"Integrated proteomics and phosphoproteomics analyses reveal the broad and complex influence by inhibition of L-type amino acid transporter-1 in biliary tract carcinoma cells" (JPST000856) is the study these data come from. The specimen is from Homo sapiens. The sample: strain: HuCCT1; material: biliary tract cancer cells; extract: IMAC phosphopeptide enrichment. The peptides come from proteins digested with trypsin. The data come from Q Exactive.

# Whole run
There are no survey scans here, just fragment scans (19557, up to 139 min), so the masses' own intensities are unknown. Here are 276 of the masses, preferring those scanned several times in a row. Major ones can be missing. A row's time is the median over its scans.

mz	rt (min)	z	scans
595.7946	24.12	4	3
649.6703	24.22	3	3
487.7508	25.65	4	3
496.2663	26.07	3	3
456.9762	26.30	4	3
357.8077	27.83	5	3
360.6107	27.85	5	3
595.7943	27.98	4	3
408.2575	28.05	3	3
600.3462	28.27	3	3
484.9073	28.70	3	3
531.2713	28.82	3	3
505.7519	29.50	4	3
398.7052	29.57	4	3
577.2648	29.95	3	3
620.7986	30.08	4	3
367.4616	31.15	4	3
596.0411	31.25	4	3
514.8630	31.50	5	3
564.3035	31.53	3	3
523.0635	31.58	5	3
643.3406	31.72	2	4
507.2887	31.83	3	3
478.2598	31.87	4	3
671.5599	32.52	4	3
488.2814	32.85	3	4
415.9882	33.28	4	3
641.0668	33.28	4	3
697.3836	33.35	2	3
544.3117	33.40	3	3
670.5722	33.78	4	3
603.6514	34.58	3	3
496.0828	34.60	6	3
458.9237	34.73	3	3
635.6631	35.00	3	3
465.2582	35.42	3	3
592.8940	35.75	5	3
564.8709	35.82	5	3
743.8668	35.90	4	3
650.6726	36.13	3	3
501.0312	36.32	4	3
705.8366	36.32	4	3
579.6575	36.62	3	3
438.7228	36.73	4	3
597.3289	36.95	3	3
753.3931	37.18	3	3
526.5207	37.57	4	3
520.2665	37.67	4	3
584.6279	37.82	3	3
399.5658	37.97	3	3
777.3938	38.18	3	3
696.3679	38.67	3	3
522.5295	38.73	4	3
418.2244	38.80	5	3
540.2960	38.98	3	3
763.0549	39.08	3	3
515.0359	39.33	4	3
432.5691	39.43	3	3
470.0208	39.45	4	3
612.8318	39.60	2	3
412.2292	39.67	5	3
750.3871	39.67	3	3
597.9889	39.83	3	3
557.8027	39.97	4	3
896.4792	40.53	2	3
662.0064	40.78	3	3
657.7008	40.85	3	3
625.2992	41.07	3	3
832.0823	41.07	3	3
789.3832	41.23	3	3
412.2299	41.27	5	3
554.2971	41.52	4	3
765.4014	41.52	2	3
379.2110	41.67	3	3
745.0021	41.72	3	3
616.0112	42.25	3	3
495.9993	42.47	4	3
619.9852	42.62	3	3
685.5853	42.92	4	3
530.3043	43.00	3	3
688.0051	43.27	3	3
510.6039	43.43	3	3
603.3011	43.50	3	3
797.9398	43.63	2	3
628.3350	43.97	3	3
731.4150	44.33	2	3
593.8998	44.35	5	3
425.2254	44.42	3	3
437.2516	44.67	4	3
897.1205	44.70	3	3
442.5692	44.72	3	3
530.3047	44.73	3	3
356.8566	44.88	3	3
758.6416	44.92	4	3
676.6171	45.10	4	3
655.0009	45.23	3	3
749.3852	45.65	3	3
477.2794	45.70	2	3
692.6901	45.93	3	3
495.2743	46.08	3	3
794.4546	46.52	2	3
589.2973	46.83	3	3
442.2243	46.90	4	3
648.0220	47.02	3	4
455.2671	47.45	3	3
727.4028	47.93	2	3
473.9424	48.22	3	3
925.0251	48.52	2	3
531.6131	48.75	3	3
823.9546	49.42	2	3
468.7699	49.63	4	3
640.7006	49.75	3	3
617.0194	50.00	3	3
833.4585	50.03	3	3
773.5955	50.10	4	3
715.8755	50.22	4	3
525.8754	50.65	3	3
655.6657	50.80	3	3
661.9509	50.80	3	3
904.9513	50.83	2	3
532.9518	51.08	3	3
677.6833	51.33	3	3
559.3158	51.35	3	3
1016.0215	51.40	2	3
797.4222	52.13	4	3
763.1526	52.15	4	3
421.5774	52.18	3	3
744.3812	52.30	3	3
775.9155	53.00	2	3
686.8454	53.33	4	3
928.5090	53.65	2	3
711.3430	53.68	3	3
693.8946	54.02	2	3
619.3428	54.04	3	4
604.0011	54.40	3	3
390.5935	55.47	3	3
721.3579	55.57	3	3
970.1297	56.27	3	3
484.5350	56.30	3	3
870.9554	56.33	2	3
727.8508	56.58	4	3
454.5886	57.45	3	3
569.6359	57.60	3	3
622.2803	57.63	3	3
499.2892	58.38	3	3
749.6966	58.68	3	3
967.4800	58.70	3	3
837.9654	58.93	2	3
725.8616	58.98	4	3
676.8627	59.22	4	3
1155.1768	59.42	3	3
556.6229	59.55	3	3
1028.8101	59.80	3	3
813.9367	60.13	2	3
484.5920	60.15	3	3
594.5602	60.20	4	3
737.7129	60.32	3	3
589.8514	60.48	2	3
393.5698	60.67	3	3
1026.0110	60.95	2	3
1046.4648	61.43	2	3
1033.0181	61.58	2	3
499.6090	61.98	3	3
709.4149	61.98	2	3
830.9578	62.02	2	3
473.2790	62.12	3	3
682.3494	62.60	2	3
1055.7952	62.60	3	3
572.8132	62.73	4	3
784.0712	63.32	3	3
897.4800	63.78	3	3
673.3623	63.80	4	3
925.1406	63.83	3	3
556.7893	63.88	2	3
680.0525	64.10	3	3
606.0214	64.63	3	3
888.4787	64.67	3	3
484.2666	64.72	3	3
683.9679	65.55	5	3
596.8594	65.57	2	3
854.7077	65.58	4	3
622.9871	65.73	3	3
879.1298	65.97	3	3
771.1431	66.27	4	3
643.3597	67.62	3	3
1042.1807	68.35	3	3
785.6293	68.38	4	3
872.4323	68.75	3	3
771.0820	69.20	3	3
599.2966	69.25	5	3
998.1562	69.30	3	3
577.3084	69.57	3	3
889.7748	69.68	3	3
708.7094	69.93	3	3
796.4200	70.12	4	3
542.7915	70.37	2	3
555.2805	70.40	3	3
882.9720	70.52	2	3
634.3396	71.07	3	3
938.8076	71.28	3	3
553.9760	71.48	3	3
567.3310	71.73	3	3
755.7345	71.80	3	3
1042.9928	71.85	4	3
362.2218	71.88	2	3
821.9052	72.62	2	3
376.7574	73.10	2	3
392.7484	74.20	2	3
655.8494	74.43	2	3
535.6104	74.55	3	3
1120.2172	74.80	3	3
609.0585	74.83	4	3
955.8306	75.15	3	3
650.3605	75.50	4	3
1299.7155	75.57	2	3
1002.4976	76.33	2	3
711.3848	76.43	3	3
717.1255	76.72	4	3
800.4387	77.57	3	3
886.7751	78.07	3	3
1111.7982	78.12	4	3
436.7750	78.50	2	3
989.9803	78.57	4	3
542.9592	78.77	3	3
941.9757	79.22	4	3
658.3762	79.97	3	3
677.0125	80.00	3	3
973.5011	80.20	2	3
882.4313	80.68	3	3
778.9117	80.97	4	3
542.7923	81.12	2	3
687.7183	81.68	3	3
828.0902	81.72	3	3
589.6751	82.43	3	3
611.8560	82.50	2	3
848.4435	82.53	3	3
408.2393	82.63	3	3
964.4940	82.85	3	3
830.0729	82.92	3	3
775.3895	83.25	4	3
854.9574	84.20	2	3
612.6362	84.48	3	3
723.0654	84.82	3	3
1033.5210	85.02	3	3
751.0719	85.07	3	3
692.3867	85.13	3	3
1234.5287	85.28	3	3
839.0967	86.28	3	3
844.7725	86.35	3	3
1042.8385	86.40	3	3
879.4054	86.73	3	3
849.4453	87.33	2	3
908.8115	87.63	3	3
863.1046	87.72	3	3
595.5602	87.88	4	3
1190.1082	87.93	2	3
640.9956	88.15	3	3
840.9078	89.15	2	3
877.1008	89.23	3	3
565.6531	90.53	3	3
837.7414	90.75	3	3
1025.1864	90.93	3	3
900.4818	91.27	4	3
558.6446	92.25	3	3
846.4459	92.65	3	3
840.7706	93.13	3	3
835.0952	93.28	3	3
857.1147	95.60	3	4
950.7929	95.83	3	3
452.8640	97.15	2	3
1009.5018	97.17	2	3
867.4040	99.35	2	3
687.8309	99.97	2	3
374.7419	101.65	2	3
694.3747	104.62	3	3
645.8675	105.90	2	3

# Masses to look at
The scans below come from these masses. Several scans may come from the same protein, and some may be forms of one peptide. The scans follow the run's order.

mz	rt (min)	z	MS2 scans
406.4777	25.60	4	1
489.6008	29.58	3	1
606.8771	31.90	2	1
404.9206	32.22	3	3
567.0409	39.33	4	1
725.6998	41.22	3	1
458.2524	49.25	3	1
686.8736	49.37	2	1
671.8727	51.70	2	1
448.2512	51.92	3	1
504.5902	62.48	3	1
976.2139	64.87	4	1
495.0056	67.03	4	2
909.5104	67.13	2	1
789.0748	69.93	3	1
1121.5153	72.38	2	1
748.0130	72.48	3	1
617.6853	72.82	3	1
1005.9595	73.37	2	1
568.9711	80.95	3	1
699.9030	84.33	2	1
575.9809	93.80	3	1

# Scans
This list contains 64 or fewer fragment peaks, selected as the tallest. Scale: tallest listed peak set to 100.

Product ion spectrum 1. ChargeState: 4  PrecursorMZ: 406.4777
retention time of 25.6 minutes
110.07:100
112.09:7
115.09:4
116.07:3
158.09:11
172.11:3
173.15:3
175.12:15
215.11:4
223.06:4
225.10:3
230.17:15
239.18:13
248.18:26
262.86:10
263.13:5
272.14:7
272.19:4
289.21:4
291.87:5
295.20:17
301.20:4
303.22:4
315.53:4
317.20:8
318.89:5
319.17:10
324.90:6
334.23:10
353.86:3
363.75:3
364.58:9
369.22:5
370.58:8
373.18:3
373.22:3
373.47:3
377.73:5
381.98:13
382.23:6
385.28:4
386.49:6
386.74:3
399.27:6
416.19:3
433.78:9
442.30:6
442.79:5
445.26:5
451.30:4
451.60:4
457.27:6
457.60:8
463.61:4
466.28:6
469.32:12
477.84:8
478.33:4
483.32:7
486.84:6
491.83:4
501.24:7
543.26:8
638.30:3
Matched peaks:
ion	m/z
y1 +R	175.12
y3 +SG	319.17
y5 +HS	543.26
y5^2	272.14
b3^3 +(tmt)-RK(tmt)A	272.19
y1-17	158.09
y2-17	215.11
y5-18^2	263.13
b2-17^2	363.75
b3-17^2	399.27
b4-98^2	442.30
b5-98^2	491.83
precursor-98^4	381.98
H immonium	110.07
R-17 immonium	112.09
cleaved tag	230.17
precursor-98^4+i	382.23
Best candidate: (tmt)-RK(tmt)AS(ph)VHSSGR
Assignment confidence: 98%

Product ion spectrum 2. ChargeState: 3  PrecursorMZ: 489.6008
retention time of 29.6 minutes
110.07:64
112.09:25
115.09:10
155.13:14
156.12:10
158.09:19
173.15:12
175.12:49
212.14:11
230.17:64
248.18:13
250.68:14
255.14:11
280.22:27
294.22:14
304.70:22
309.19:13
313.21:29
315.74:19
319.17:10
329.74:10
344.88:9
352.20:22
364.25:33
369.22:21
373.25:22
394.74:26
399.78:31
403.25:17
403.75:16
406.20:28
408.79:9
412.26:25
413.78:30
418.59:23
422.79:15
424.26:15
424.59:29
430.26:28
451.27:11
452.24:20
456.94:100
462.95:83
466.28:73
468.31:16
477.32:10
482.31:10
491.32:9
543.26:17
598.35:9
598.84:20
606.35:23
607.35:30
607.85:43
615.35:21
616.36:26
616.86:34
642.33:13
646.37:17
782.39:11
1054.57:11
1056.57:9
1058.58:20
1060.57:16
Relative to scan 1, this peptide measures about 156.10 Da lighter. Shared peaks include that scan's y1, y3 and y5.
Matched peaks:
ion	m/z
y1 +R	175.12
y3 +SG	319.17
y4 +S	406.20
y5 +H	543.26
y6 +V	642.33
b1^2 +(tmt)-K(tmt)	294.22
b2^2 +A	329.74
y1-17	158.09
y8-98	782.39
b3-98^2	364.25
b4-98^2	413.78
b5-98^2	482.31
precursor-98^3	456.94
H immonium	110.07
R-17 immonium	112.09
cleaved tag	230.17
Best candidate: (tmt)-K(tmt)AS(ph)VHSSGR
Assignment confidence: 99%

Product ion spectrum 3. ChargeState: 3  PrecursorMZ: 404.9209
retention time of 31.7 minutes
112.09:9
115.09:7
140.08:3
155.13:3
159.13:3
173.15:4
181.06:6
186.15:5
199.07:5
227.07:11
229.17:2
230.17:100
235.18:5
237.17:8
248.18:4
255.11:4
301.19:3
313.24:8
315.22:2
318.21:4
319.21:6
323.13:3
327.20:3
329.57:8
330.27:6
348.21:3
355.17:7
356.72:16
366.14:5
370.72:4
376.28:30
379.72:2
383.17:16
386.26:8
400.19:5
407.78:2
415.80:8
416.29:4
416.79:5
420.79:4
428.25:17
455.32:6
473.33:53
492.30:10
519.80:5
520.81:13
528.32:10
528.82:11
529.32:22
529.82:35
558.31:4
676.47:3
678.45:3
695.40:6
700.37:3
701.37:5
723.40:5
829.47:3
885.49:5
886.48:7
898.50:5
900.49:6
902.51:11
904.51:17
Matched peaks:
ion	m/z
y1 +K(tmt)	376.28
y2 +P	473.33
y2^2	237.17
b6^2	370.72
y2-18	455.32
b6-17	723.40
R-17 immonium	112.09
cleaved tag	230.17
Best candidate: (ac)-IHPPRPPK(tmt)
Assignment confidence: 70%
Runners-up: none of these [30%]

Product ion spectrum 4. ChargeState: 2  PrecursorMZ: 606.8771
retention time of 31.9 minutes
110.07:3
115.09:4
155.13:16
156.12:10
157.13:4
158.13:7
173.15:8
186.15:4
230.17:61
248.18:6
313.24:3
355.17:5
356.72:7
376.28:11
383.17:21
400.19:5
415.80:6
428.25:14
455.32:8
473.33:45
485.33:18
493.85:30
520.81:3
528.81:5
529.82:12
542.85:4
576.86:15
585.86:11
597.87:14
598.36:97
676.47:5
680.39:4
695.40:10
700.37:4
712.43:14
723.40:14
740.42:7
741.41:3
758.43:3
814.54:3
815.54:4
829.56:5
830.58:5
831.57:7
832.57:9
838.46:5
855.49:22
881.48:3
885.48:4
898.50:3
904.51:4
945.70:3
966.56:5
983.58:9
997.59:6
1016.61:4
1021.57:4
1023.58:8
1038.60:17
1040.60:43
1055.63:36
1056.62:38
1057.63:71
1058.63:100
Matched peaks:
ion	m/z
y1 +K(tmt)	376.28
y2 +P	473.33
y7	1057.63
b6	740.42
y2-18	455.32
y7-17	1040.60
y7-17^2	520.81
b6-17	723.40
a6	712.43
precursor-18^2	597.87
precursor-17^2	598.36
H immonium	110.07
cleaved tag	230.17
Best candidate: (ac)-IHPPRPPK(tmt)
Assignment confidence: 70%
Runners-up: none of these [30%]

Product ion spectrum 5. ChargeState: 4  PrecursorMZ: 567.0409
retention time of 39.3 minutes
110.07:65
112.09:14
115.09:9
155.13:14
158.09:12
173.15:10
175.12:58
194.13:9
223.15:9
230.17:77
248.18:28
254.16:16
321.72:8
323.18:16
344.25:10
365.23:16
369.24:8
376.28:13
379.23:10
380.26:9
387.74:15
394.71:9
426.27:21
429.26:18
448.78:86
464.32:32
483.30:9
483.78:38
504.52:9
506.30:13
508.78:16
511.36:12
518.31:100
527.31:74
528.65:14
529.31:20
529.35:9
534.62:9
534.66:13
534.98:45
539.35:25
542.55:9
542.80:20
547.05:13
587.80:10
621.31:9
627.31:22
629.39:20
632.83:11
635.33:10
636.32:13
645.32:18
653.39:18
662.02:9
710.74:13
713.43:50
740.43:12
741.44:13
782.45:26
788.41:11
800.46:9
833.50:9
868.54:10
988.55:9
Matched peaks:
ion	m/z
y1 +R	175.12
y4^2 +LNK(tmt)	380.26
y5^2 +H	448.78
y6^2 +D	506.30
b5^2	379.23
y1-17	158.09
y3-17	629.39
b2-17	426.27
b3-17	539.35
b4-17	653.39
b5-17	740.43
b10-98^2	636.32
precursor-98^4	542.55
H immonium	110.07
R-17 immonium	112.09
cleaved tag	230.17
precursor-98^4+i	542.80
Best candidate: (tmt)-RGLNSQSS(ph)DDHLNK(tmt)R
Assignment confidence: 50%
Runners-up: (tmt)-RGLNSQS(ph)SDDHLNK(tmt)R [35%]; none of these [15%]
Positional isomers that this scan does not fully resolve.

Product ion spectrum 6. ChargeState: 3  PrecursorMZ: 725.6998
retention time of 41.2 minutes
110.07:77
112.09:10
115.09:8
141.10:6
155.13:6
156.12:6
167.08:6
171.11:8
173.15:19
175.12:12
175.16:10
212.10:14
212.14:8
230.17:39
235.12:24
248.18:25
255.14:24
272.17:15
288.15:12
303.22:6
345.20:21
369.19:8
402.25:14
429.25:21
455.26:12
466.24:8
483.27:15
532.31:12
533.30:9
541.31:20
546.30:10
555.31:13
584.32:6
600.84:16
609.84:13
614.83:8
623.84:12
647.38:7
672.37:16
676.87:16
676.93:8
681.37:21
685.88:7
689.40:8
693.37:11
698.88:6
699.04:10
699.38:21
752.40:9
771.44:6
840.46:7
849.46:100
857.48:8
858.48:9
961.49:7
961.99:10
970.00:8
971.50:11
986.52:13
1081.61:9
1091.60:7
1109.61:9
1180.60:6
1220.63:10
Matched peaks:
ion	m/z
y1 +R	175.12
y2 +P	272.17
y4 +PN	483.27
y5 +T	584.32
y6 +P	681.37
y7 +A	752.40
y8 +P	849.46
y9 +H	986.52
y11 +PH	1220.63
b2 +(tmt)-TA	402.25
b3 +M	533.30
b4 +R	689.40
b4^2	345.20
y2-17	255.14
y3-17	369.19
y4-17	466.24
b4-17	672.37
b5-17	771.44
b6-98	857.48
b6-98^2	429.25
b8-98	1091.60
b8-98^2	546.30
b9-98^2	614.83
b11-98^2	698.88
a1	303.22
internal-PN	212.10
internal-PH	235.12
H immonium	110.07
R-17 immonium	112.09
cleaved tag	230.17
b6-98+i	858.48
Best candidate: (tmt)-TAMRVS(ph)PHHPAPTPNPR
Assignment confidence: 99%

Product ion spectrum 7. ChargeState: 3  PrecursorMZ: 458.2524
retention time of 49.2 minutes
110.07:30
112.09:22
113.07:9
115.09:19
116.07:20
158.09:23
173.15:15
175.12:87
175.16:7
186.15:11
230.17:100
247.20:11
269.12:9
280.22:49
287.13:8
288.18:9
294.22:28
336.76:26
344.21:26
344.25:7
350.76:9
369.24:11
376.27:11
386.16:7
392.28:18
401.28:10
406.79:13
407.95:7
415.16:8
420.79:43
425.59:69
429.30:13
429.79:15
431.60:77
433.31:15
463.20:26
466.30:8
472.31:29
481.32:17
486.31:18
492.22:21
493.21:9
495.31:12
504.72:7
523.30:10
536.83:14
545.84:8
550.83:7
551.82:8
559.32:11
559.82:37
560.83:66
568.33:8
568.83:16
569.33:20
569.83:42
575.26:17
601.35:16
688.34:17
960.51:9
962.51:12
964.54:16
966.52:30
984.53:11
Matched peaks:
ion	m/z
y1 +R	175.12
y4 +GME	492.22
b1^2 +(tmt)-K(tmt)	294.22
b2^2 +L	350.76
y1-17	158.09
y2-17	287.13
y5-98	575.26
y6-98	688.34
b3-98^2	392.28
b4-98^2	420.79
b5-98^2	486.31
b6-98^2	550.83
precursor-98^3	425.59
R-17 immonium	112.09
cleaved tag	230.17
Best candidate: (tmt)-K(tmt)LT(ph)GMER
Assignment confidence: 99%

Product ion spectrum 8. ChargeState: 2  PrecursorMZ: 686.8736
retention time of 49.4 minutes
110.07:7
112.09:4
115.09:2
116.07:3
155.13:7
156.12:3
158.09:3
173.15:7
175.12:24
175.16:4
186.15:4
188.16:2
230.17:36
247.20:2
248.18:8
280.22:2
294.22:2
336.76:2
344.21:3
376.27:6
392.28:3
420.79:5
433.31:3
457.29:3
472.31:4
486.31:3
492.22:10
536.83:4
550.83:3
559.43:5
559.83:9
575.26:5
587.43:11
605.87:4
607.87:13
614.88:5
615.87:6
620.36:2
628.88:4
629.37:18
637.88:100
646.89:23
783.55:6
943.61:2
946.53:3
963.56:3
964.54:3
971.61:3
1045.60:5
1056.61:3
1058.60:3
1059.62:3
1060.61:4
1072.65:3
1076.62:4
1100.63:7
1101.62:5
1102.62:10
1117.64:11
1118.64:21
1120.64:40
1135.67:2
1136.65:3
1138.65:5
Matched peaks:
ion	m/z
y1 +R	175.12
y4 +GME	492.22
b1 +(tmt)-K(tmt)	587.43
y1-17	158.09
y5-98	575.26
b3-98	783.55
b4-98^2	420.79
b5-98	971.61
b5-98^2	486.31
b6-98	1100.63
b6-98^2	550.83
a1	559.43
precursor-98^2	637.88
R-17 immonium	112.09
cleaved tag	230.17
Best candidate: (tmt)-K(tmt)LT(ph)GMER
Assignment confidence: 99%

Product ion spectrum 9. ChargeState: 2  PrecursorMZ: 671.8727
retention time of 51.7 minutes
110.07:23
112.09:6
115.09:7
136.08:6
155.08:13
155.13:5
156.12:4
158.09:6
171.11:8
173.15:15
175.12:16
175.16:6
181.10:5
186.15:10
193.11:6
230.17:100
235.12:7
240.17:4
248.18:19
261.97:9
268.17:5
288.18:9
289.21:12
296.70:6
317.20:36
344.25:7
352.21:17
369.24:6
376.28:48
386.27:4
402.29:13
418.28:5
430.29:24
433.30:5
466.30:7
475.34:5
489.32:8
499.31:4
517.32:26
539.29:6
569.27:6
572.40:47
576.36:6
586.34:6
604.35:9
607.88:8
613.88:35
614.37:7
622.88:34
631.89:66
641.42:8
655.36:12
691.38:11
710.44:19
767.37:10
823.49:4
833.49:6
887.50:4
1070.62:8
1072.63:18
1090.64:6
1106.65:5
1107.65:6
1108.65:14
Matched peaks:
ion	m/z
y1 +K(tmt)	376.28
y2 +V	475.34
y3 +P	572.40
b1 +(tmt)-S	317.20
b2 +L	430.29
b3 +S	517.32
b4 +S	604.35
y4-98	641.42
b3-18	499.31
b4-18	586.34
a1	289.21
a2	402.29
a3	489.32
a4	576.36
precursor-98^2	622.88
cleaved tag	230.17
Best candidate: (tmt)-SLSSS(ph)PVK(tmt)
Assignment confidence: 98%

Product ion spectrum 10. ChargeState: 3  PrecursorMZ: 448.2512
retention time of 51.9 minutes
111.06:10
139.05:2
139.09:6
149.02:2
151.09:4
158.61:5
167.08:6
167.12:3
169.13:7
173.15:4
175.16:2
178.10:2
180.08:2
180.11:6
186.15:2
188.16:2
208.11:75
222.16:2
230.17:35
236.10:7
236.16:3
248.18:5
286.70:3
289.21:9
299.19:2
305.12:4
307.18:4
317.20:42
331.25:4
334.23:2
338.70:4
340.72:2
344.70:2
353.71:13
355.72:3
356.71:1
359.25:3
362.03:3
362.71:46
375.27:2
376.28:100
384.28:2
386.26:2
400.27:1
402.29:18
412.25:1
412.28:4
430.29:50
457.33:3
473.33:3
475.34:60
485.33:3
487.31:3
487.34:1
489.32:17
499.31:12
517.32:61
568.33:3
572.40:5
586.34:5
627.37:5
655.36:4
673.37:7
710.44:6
Same neutral mass as scan 9, in a different charge state and at about the same time. Recurring here: scan 9's b1, b2, b3, y1, y2 and y3.
Matched peaks:
ion	m/z
y1 +K(tmt)	376.28
y2 +V	475.34
y3 +P	572.40
y3^2	286.70
b1 +(tmt)-S	317.20
b2 +L	430.29
b3 +S	517.32
y1-17	359.25
y2-18	457.33
b2-18	412.28
b3-18	499.31
b4-18	586.34
b5-98	673.37
a1	289.21
a2	402.29
a3	489.32
cleaved tag	230.17
Best candidate: (tmt)-SLSSS(ph)PVK(tmt)
Assignment confidence: 85%
Runners-up: (tmt)-SLSS(ph)SPVK(tmt) [15%]
Positional isomers that this scan does not fully resolve.

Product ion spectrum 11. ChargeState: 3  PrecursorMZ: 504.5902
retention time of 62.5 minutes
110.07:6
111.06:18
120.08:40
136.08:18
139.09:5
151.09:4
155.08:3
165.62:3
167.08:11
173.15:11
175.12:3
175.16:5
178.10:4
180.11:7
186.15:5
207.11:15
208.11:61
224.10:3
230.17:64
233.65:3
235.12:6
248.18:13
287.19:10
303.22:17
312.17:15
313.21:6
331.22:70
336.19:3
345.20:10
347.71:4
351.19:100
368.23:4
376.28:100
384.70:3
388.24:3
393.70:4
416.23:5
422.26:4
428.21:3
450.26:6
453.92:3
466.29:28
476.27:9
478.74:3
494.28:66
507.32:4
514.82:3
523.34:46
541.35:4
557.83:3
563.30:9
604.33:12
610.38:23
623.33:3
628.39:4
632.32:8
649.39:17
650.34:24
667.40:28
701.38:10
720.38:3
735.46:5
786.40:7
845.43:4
Matched peaks:
ion	m/z
y1 +K(tmt)	376.28
y2 +F	523.34
y3 +S	610.38
y4 +G	667.40
b1 +(tmt)-T	331.22
b2 +Y	494.28
y4-18	649.39
b2-18	476.27
b3-18	563.30
b4-98	650.34
a1	303.22
a2	466.29
internal-PG	155.08
F immonium	120.08
Y immonium	136.08
cleaved tag	230.17
Best candidate: (tmt)-TYSS(ph)PGSFK(tmt)
Assignment confidence: 80%
Runners-up: (tmt)-TYS(ph)SPGSFK(tmt) [20%]
Positional isomers that this scan does not fully resolve.

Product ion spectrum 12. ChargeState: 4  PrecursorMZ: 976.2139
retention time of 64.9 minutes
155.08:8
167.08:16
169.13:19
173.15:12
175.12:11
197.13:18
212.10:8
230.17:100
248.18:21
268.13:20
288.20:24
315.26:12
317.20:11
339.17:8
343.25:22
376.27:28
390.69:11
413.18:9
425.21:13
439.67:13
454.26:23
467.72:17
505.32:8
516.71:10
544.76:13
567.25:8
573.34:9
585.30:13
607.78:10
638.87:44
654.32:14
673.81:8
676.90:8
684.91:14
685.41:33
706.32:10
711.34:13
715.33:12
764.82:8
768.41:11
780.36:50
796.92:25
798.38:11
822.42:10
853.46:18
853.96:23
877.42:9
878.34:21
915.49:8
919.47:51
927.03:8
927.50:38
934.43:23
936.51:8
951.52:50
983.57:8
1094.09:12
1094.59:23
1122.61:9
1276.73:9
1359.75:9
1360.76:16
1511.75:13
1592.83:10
Matched peaks:
ion	m/z
y1 +K(tmt)	376.27
y2 +E	505.32
y5 +GME	822.42
y6 +P	919.47
y7 +K(tmt)	1276.73
y7^2	638.87
y10^2 +GSD	768.41
y11 +G	1592.83
y11^2	796.92
y12^2 +I	853.46
y14^2 +PV	951.52
y17^2 +PST	1094.09
b1 +(tmt)-S	317.20
b2 +H	454.26
b3 +M	585.30
b4-98	654.32
b5-98	711.34
b6-98	878.34
b6-98^2	439.67
b8-98^2	516.71
internal-GPG	212.10
internal-PGGSN	413.18
cleaved tag	230.17
y12^2+i	853.96
y17^2+i	1094.59
Best candidate: (tmt)-SHMS(ph)GS(ph)PGPGGSNTAPSTPVIGGSDK(tmt)PGMEEK(tmt) as its M+1 isotope
Assignment confidence: 85%
Runners-up: (tmt)-SHMS(ph)GS(ph)PGPGGSN(deam)TAPSTPVIGGSDK(tmt)PGMEEK(tmt) [10%]
Deamidation and a 13C precursor both add about 1 Da.

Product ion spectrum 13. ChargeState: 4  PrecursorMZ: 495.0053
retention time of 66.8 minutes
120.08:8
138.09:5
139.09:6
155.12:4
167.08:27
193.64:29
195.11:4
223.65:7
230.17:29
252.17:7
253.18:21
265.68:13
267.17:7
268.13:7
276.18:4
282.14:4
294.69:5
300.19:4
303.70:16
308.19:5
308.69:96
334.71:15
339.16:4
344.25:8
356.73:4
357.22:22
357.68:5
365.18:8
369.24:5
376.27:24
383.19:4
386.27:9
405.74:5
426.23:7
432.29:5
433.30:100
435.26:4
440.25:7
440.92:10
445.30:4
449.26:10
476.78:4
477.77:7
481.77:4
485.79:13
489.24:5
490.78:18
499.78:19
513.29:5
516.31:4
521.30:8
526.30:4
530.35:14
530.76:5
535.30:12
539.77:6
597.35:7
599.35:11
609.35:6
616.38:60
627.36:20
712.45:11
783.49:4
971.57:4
Matched peaks:
ion	m/z
y1 +K(tmt)	376.27
y2 +G	433.30
y3 +P	530.35
y3^2	265.68
b1 +(tmt)-R	386.27
b1^2	193.64
b2^2 +F	267.17
b3^2 +T(ph)	357.68
y4-98^2	300.19
y5-98	712.45
y5-98^2	356.73
y6-98	783.49
y8-98	971.57
b2-17	516.31
b3-98	616.38
b3-98^2	308.69
b4-98^2	357.22
b5-98^2	405.74
b6-98^2	449.26
b6-18^2	489.24
b7-98^2	499.78
b7-18^2	539.77
b8-98^2	535.30
internal-PP	195.11
internal-PPS	282.14
internal-PPST	383.19
F immonium	120.08
cleaved tag	230.17
Best candidate: (tmt)-RFT(ph)PPSTALS(ph)PGK(tmt)
Assignment confidence: 99%

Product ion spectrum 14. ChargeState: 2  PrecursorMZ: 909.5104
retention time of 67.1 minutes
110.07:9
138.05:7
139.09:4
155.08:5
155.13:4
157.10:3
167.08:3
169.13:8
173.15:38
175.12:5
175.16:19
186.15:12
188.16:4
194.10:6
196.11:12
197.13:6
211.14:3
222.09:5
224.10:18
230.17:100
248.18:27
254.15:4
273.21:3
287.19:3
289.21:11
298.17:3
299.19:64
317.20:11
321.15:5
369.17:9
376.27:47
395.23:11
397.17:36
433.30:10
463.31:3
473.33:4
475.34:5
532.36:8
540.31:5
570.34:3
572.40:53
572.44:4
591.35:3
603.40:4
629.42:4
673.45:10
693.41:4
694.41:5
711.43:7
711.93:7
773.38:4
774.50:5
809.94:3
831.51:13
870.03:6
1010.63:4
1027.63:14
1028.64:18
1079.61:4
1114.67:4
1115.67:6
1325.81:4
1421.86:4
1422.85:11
Matched peaks:
ion	m/z
y1 +K(tmt)	376.27
y2 +V	475.34
y3 +P	572.40
y4 +T	673.45
y5 +T	774.50
y6 +G	831.51
y8 +PV	1027.63
y9 +S	1114.67
y12 +PPL	1421.86
y12^2	711.43
b1 +(tmt)-S(ph)	397.17
b5-98	693.41
b5-18	773.38
a1	369.17
internal-PVG	254.15
internal-PLS	298.17
internal-PPLS	395.23
internal-PPLSPV	591.35
cleaved tag	230.17
y12^2+i	711.93
Best candidate: (tmt)-S(ph)PPLSPVGTTPVK(tmt)
Assignment confidence: 99%

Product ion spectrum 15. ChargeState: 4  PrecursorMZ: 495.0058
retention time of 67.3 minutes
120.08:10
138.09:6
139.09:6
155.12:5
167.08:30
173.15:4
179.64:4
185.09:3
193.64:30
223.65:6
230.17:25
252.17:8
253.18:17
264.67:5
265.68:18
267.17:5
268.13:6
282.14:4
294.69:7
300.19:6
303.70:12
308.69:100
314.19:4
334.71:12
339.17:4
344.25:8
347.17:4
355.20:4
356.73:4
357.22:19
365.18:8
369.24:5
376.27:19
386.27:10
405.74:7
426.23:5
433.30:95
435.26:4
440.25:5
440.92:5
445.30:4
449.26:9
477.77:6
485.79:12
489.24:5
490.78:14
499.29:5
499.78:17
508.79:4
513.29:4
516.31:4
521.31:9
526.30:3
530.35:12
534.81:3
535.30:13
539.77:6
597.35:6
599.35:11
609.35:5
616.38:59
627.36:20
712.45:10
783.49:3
The same precursor as scan 13. Shared peaks include scan 13's b1, b1^2, b2^2, y1, y2, y3 and y3^2.
Matched peaks:
ion	m/z
y1 +K(tmt)	376.27
y2 +G	433.30
y3 +P	530.35
y3^2	265.68
b1 +(tmt)-R	386.27
b1^2	193.64
b2^2 +F	267.17
y4-98^2	300.19
y5-98	712.45
y5-98^2	356.73
y6-98	783.49
y9-98^2	534.81
b2-17	516.31
b3-98	616.38
b3-98^2	308.69
b4-98^2	357.22
b5-98^2	405.74
b6-98^2	449.26
b6-18^2	489.24
b7-98^2	499.78
b7-18^2	539.77
b8-98^2	535.30
internal-PS-18	167.08
internal-PS	185.09
internal-PPS	282.14
F immonium	120.08
cleaved tag	230.17
Best candidate: (tmt)-RFT(ph)PPSTALS(ph)PGK(tmt)
Assignment confidence: 99%

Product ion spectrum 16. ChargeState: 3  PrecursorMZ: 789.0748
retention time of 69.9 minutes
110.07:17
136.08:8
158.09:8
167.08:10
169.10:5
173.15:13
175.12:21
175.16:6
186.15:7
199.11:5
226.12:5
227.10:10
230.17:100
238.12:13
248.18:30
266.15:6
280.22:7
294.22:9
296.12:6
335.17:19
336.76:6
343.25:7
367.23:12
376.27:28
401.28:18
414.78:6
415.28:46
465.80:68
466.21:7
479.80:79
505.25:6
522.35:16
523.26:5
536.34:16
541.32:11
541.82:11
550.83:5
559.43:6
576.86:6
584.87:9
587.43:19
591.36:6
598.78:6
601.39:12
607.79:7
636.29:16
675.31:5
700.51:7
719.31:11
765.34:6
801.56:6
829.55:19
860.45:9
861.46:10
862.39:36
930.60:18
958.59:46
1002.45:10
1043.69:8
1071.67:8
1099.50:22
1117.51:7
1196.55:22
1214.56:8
Matched peaks:
ion	m/z
y1 +R	175.12
y4 +AQM	505.25
y5 +M	636.29
y6 +E	765.34
y7 +P	862.39
b1 +(tmt)-K(tmt)	587.43
b1^2	294.22
b2 +L	700.51
b3 +E	829.55
b3^2	415.28
b4 +E	958.59
b4^2	479.80
b5 +I	1071.67
b5^2	536.34
b6^2 +P	584.87
y1-17	158.09
y8-98^2	466.21
y9-98	1002.45
y10-98	1099.50
y11-98	1196.55
y11-98^2	598.78
a1	559.43
a3	801.56
a4	930.60
a5	1043.69
internal-PA	169.10
internal-PE-28	199.11
internal-PE	227.10
internal-PPA	266.15
cleaved tag	230.17
Best candidate: (tmt)-K(tmt)LEEIPPAS(ph)PEMAQMR
Assignment confidence: 99%

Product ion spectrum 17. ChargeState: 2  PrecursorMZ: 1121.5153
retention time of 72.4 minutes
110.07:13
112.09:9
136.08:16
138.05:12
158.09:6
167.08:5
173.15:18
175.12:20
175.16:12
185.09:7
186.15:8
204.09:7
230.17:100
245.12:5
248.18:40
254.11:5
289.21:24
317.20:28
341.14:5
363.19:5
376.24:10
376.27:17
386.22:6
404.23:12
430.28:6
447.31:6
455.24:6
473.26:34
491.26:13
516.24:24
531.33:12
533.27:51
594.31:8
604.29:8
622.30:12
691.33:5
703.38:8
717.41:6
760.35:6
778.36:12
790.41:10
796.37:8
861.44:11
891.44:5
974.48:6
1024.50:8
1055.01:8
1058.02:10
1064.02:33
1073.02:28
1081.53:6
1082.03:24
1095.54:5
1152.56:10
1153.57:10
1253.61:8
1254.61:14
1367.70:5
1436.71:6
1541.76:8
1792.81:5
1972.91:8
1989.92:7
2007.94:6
Matched peaks:
ion	m/z
y1 +R	175.12
y5	533.27
y7 +GI	703.38
y8 +S	790.41
y9 +A	861.44
y10 +Y	1024.50
y11 +A	1095.54
y12 +G	1152.56
y13 +T	1253.61
b1 +(tmt)-S	317.20
b2 +S	404.23
b3 +S	491.26
b4 +M	622.30
y1-17	158.09
y2-17	245.12
y5-17	516.24
b2-18	386.22
b3-18	473.26
b4-18	604.29
b5-98	691.33
b6-98	778.36
b7-98	891.44
a1	289.21
a2	376.24
a4	594.31
internal-PS-18	167.08
internal-PS	185.09
R-17 immonium	112.09
Y immonium	136.08
cleaved tag	230.17
y12+i	1153.57
Best candidate: (tmt)-SSSMS(ph)SLTGAYASGIPSSSR
Assignment confidence: 50%
Runners-up: (tmt)-SSSMSS(ph)LTGAYASGIPSSSR [30%]; (tmt)-SSSMSSLT(ph)GAYASGIPSSSR [15%]
Positional isomers that this scan does not fully resolve.

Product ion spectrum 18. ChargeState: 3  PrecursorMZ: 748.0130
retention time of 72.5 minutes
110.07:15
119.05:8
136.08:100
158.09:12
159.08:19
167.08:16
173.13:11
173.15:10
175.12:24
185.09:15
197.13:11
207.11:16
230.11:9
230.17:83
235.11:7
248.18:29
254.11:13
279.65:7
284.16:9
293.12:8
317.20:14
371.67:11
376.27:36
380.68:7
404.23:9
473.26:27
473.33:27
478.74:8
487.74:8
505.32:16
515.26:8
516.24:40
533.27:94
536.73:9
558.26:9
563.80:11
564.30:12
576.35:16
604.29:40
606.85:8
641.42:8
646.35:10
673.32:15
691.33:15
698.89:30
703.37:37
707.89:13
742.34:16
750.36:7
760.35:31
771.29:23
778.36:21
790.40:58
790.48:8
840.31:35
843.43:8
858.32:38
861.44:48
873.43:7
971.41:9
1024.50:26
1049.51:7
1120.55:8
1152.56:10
Matched peaks:
ion	m/z
y1 +R	175.12
y5	533.27
y6 +I	646.35
y7 +G	703.37
y8 +S	790.40
y9 +A	861.44
y10 +Y	1024.50
y12 +GA	1152.56
b1 +(tmt)-S	317.20
b2 +S	404.23
y1-17	158.09
y5-18	515.26
y5-17	516.24
y9-18	843.43
b3-98	473.26
b4-98	604.29
b5-98	691.33
b5-18	771.29
b6-98	778.36
b6-18	858.32
b7-18	971.41
b9-98	1049.51
b10-98	1120.55
precursor-17^3	742.34
internal-TG	159.08
internal-PS-18	167.08
internal-PS	185.09
internal-AY-28	207.11
internal-TGA	230.11
internal-AY	235.11
Y immonium	136.08
cleaved tag	230.17
Best candidate: (tmt)-SSS(ph)MSSLTGAYASGIPSSSR
Assignment confidence: 95%

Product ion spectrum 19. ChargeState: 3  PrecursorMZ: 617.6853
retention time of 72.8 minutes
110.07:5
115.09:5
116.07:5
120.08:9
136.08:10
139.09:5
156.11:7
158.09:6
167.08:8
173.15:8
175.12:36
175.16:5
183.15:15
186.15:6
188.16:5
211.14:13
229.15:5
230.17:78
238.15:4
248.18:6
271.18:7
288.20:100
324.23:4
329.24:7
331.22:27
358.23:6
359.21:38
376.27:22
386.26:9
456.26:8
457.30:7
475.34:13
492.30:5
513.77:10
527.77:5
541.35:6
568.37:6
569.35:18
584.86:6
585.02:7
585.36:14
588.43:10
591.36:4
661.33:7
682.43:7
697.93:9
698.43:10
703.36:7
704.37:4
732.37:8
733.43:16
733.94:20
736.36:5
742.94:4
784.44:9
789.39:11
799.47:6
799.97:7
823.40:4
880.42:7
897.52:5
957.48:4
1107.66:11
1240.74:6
Matched peaks:
ion	m/z
y1 +R	175.12
y2 +I	288.20
b1 +(tmt)-E	359.21
b2 +P	456.26
b3 +L	569.35
b4 +I	682.43
y1-17	158.09
y2-17	271.18
y10-98^2	697.93
b9-98^2	733.43
a1	331.22
a3	541.35
precursor-98^3	585.02
internal-PLI	324.23
cleaved tag	230.17
precursor-98^3+i	585.36
y10-98^2+i	698.43
b9-98^2+i	733.94
Best candidate: (tmt)-EPLIIS(ph)K(tmt)EDIR
Assignment confidence: 65%
Runners-up: (tmt)-EPLILS(ph)K(tmt)EDIR [35%]
Leucine and isoleucine cannot be told apart here.

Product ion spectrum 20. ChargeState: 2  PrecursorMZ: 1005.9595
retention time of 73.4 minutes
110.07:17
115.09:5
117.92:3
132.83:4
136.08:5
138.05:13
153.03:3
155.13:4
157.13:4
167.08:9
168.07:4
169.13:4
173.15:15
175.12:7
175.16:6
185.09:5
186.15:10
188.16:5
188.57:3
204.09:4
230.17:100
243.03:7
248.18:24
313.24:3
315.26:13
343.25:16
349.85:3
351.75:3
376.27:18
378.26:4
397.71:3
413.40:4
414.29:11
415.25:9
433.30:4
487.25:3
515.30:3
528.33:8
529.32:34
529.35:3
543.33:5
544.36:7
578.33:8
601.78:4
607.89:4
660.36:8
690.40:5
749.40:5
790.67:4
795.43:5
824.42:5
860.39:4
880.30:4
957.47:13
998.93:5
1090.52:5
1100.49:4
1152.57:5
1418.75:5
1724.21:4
Matched peaks:
ion	m/z
y3 +K(tmt)DS	578.33
b1 +(tmt)-L	343.25
b2 +A	414.29
b3 +D	529.32
b4 +M	660.36
y9-98	1090.52
a1	315.26
Y immonium	136.08
cleaved tag	230.17
Best candidate: (tmt)-LADMYGGVDS(ph)DK(tmt)DS
Assignment confidence: 75%
Runners-up: (tmt)-LADMY(ph)GGVDSDK(tmt)DS [15%]
Positional isomers that this scan does not fully resolve.

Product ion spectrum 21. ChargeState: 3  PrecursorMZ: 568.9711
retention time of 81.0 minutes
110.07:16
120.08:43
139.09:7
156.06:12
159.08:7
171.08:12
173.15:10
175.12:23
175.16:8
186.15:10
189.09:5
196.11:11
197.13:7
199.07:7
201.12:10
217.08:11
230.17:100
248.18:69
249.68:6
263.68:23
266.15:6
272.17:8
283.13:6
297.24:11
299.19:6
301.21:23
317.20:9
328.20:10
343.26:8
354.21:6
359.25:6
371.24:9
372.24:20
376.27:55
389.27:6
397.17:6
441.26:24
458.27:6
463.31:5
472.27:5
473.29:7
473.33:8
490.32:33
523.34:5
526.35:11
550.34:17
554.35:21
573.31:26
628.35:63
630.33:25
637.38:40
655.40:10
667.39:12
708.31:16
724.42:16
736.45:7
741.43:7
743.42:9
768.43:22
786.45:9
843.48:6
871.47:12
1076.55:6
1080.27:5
Matched peaks:
ion	m/z
y1 +K(tmt)	376.27
y2 +N	490.32
y3 +F	637.38
y4 +V	736.45
b1 +(tmt)-A	301.21
b2 +A	372.24
y1-17	359.25
y2-17	473.29
b3-98	441.26
b4-98	554.35
b5-98	655.40
b7-98	871.47
F immonium	120.08
cleaved tag	230.17
Best candidate: (tmt)-AAS(ph)ITSEVFNK(tmt)
Assignment confidence: 95%

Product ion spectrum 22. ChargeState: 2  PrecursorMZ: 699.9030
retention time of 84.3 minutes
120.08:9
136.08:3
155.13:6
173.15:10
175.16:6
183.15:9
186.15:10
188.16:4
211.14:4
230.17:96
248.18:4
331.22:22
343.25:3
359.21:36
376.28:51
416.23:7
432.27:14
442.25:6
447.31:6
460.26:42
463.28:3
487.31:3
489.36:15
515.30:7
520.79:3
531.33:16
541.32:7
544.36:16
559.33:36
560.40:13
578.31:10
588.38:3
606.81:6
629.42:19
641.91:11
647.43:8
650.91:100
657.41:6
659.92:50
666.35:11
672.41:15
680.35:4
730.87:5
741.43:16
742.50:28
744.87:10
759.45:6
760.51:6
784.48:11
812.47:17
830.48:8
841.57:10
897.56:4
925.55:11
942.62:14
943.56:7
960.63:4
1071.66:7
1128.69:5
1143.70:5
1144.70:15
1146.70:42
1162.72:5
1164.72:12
Matched peaks:
ion	m/z
y1 +K(tmt)	376.28
y2 +L	489.36
y3 +A	560.40
b1 +(tmt)-E	359.21
b2 +T	460.26
b3 +V	559.33
b4 +L	672.41
y4-98	629.42
y5-98	742.50
y6-98	841.57
y7-98	942.62
b2-18	442.25
b3-18	541.32
b5-98	741.43
b6-98	812.47
b7-98	925.55
a1	331.22
a2	432.27
a3	531.33
precursor-98^2	650.91
cleaved tag	230.17
Best candidate: (tmt)-ETVLS(ph)ALK(tmt)
Assignment confidence: 99%

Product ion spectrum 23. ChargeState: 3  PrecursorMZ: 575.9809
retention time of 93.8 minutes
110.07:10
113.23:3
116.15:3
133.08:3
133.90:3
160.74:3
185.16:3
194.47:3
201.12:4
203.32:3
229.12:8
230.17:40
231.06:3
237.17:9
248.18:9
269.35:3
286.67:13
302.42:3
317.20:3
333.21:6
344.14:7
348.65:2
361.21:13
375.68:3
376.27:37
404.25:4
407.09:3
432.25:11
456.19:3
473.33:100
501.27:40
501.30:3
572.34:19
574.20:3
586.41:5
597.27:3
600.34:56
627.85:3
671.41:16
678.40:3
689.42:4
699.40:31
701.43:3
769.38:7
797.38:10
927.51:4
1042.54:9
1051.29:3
Matched peaks:
ion	m/z
y1 +K(tmt)	376.27
y2 +P	473.33
y2^2	237.17
y3 +L	586.41
y4 +D	701.43
b1 +(tmt)-M	361.21
b2 +A	432.25
b5 +S(ph)VV	797.38
b3-98	501.27
b4-98	600.34
b5-98	699.40
b7-98	927.51
b8-98	1042.54
a1	333.21
a2	404.25
a5	769.38
internal-ID-28	201.12
internal-ID	229.12
internal-DD	231.06
internal-IDD	344.14
cleaved tag	230.17
Best candidate: (tmt)-MAS(ph)VVIDDLPK(tmt)
Assignment confidence: 99%

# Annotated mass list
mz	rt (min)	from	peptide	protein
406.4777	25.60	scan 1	(tmt)-RK(tmt)AS(ph)VHSSGR	SUPT16H
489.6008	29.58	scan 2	(tmt)-K(tmt)AS(ph)VHSSGR	SUPT16H
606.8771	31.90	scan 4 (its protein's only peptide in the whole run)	(ac)-IHPPRPPK(tmt) (uncertain)	CCDC30, if the peptide is right (rests on one peptide)
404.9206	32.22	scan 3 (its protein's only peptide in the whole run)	(ac)-IHPPRPPK(tmt) (uncertain)	CCDC30, if the peptide is right (rests on one peptide)
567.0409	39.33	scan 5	(tmt)-RGLNSQSS(ph)DDHLNK(tmt)R (site uncertain)	POM121 (or a close relative)
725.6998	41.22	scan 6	(tmt)-TAMRVS(ph)PHHPAPTPNPR	RUNX1
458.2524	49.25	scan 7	(tmt)-K(tmt)LT(ph)GMER	SPTBN1
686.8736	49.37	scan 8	(tmt)-K(tmt)LT(ph)GMER	SPTBN1
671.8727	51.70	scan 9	(tmt)-SLSSS(ph)PVK(tmt)	CDC42EP4
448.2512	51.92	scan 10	(tmt)-SLSSS(ph)PVK(tmt) (site uncertain)	CDC42EP4
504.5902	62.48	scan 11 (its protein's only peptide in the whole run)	(tmt)-TYSS(ph)PGSFK(tmt) (site uncertain)	ZCCHC7 (rests on one peptide)
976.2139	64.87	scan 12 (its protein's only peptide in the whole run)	(tmt)-SHMS(ph)GS(ph)PGPGGSNTAPSTPVIGGSDK(tmt)PGMEEK(tmt) as its M+1 isotope	ESYT2 (rests on one peptide)
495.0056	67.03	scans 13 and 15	(tmt)-RFT(ph)PPSTALS(ph)PGK(tmt)	RUNX1
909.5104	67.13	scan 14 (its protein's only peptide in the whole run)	(tmt)-S(ph)PPLSPVGTTPVK(tmt)	C2orf49 (rests on one peptide)
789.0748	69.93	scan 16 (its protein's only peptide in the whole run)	(tmt)-K(tmt)LEEIPPAS(ph)PEMAQMR	EP400 (or a close relative) (rests on one peptide)
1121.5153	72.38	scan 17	(tmt)-SSSMS(ph)SLTGAYASGIPSSSR (site uncertain)	POM121
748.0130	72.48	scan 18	(tmt)-SSS(ph)MSSLTGAYASGIPSSSR	POM121
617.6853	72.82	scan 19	(tmt)-EPLIIS(ph)K(tmt)EDIR (I or L uncertain)	CDH6 (or a close relative)
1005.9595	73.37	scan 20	(tmt)-LADMYGGVDS(ph)DK(tmt)DS (site uncertain)	CDH6
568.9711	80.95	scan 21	(tmt)-AAS(ph)ITSEVFNK(tmt)	SUPT16H
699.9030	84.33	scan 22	(tmt)-ETVLS(ph)ALK(tmt)	POM121 (or a close relative)
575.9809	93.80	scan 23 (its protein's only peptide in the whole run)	(tmt)-MAS(ph)VVIDDLPK(tmt)	ERCC6L (rests on one peptide)

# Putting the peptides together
- Scans 1, 2 and 21: 3 peptides of FACT complex subunit SPT16 (SUPT16H, Q9Y5B9). These scans cover residues 186-196 and 1020-1029 of its 1047 residues.
- Scans 5, 17, 18 and 22: 3 peptides of Nuclear envelope pore membrane protein POM 121 (POM121, Q96HA1). These scans cover residues 310-317, 374-388 and 391-410 of its 1249 residues. 2 of the peptides could also come from a close relative.
- Scans 6, 13 and 15: 2 peptides of Runt-related transcription factor 1 (RUNX1, Q01196). These scans cover residues 12-24 and 207-223 of its 453 residues.
- Scans 19 and 20: 2 peptides of Cadherin-6 (CDH6, P55285). These scans cover residues 643-653 and 777-790 of its 790 residues. 1 of the peptides could also come from a close relative.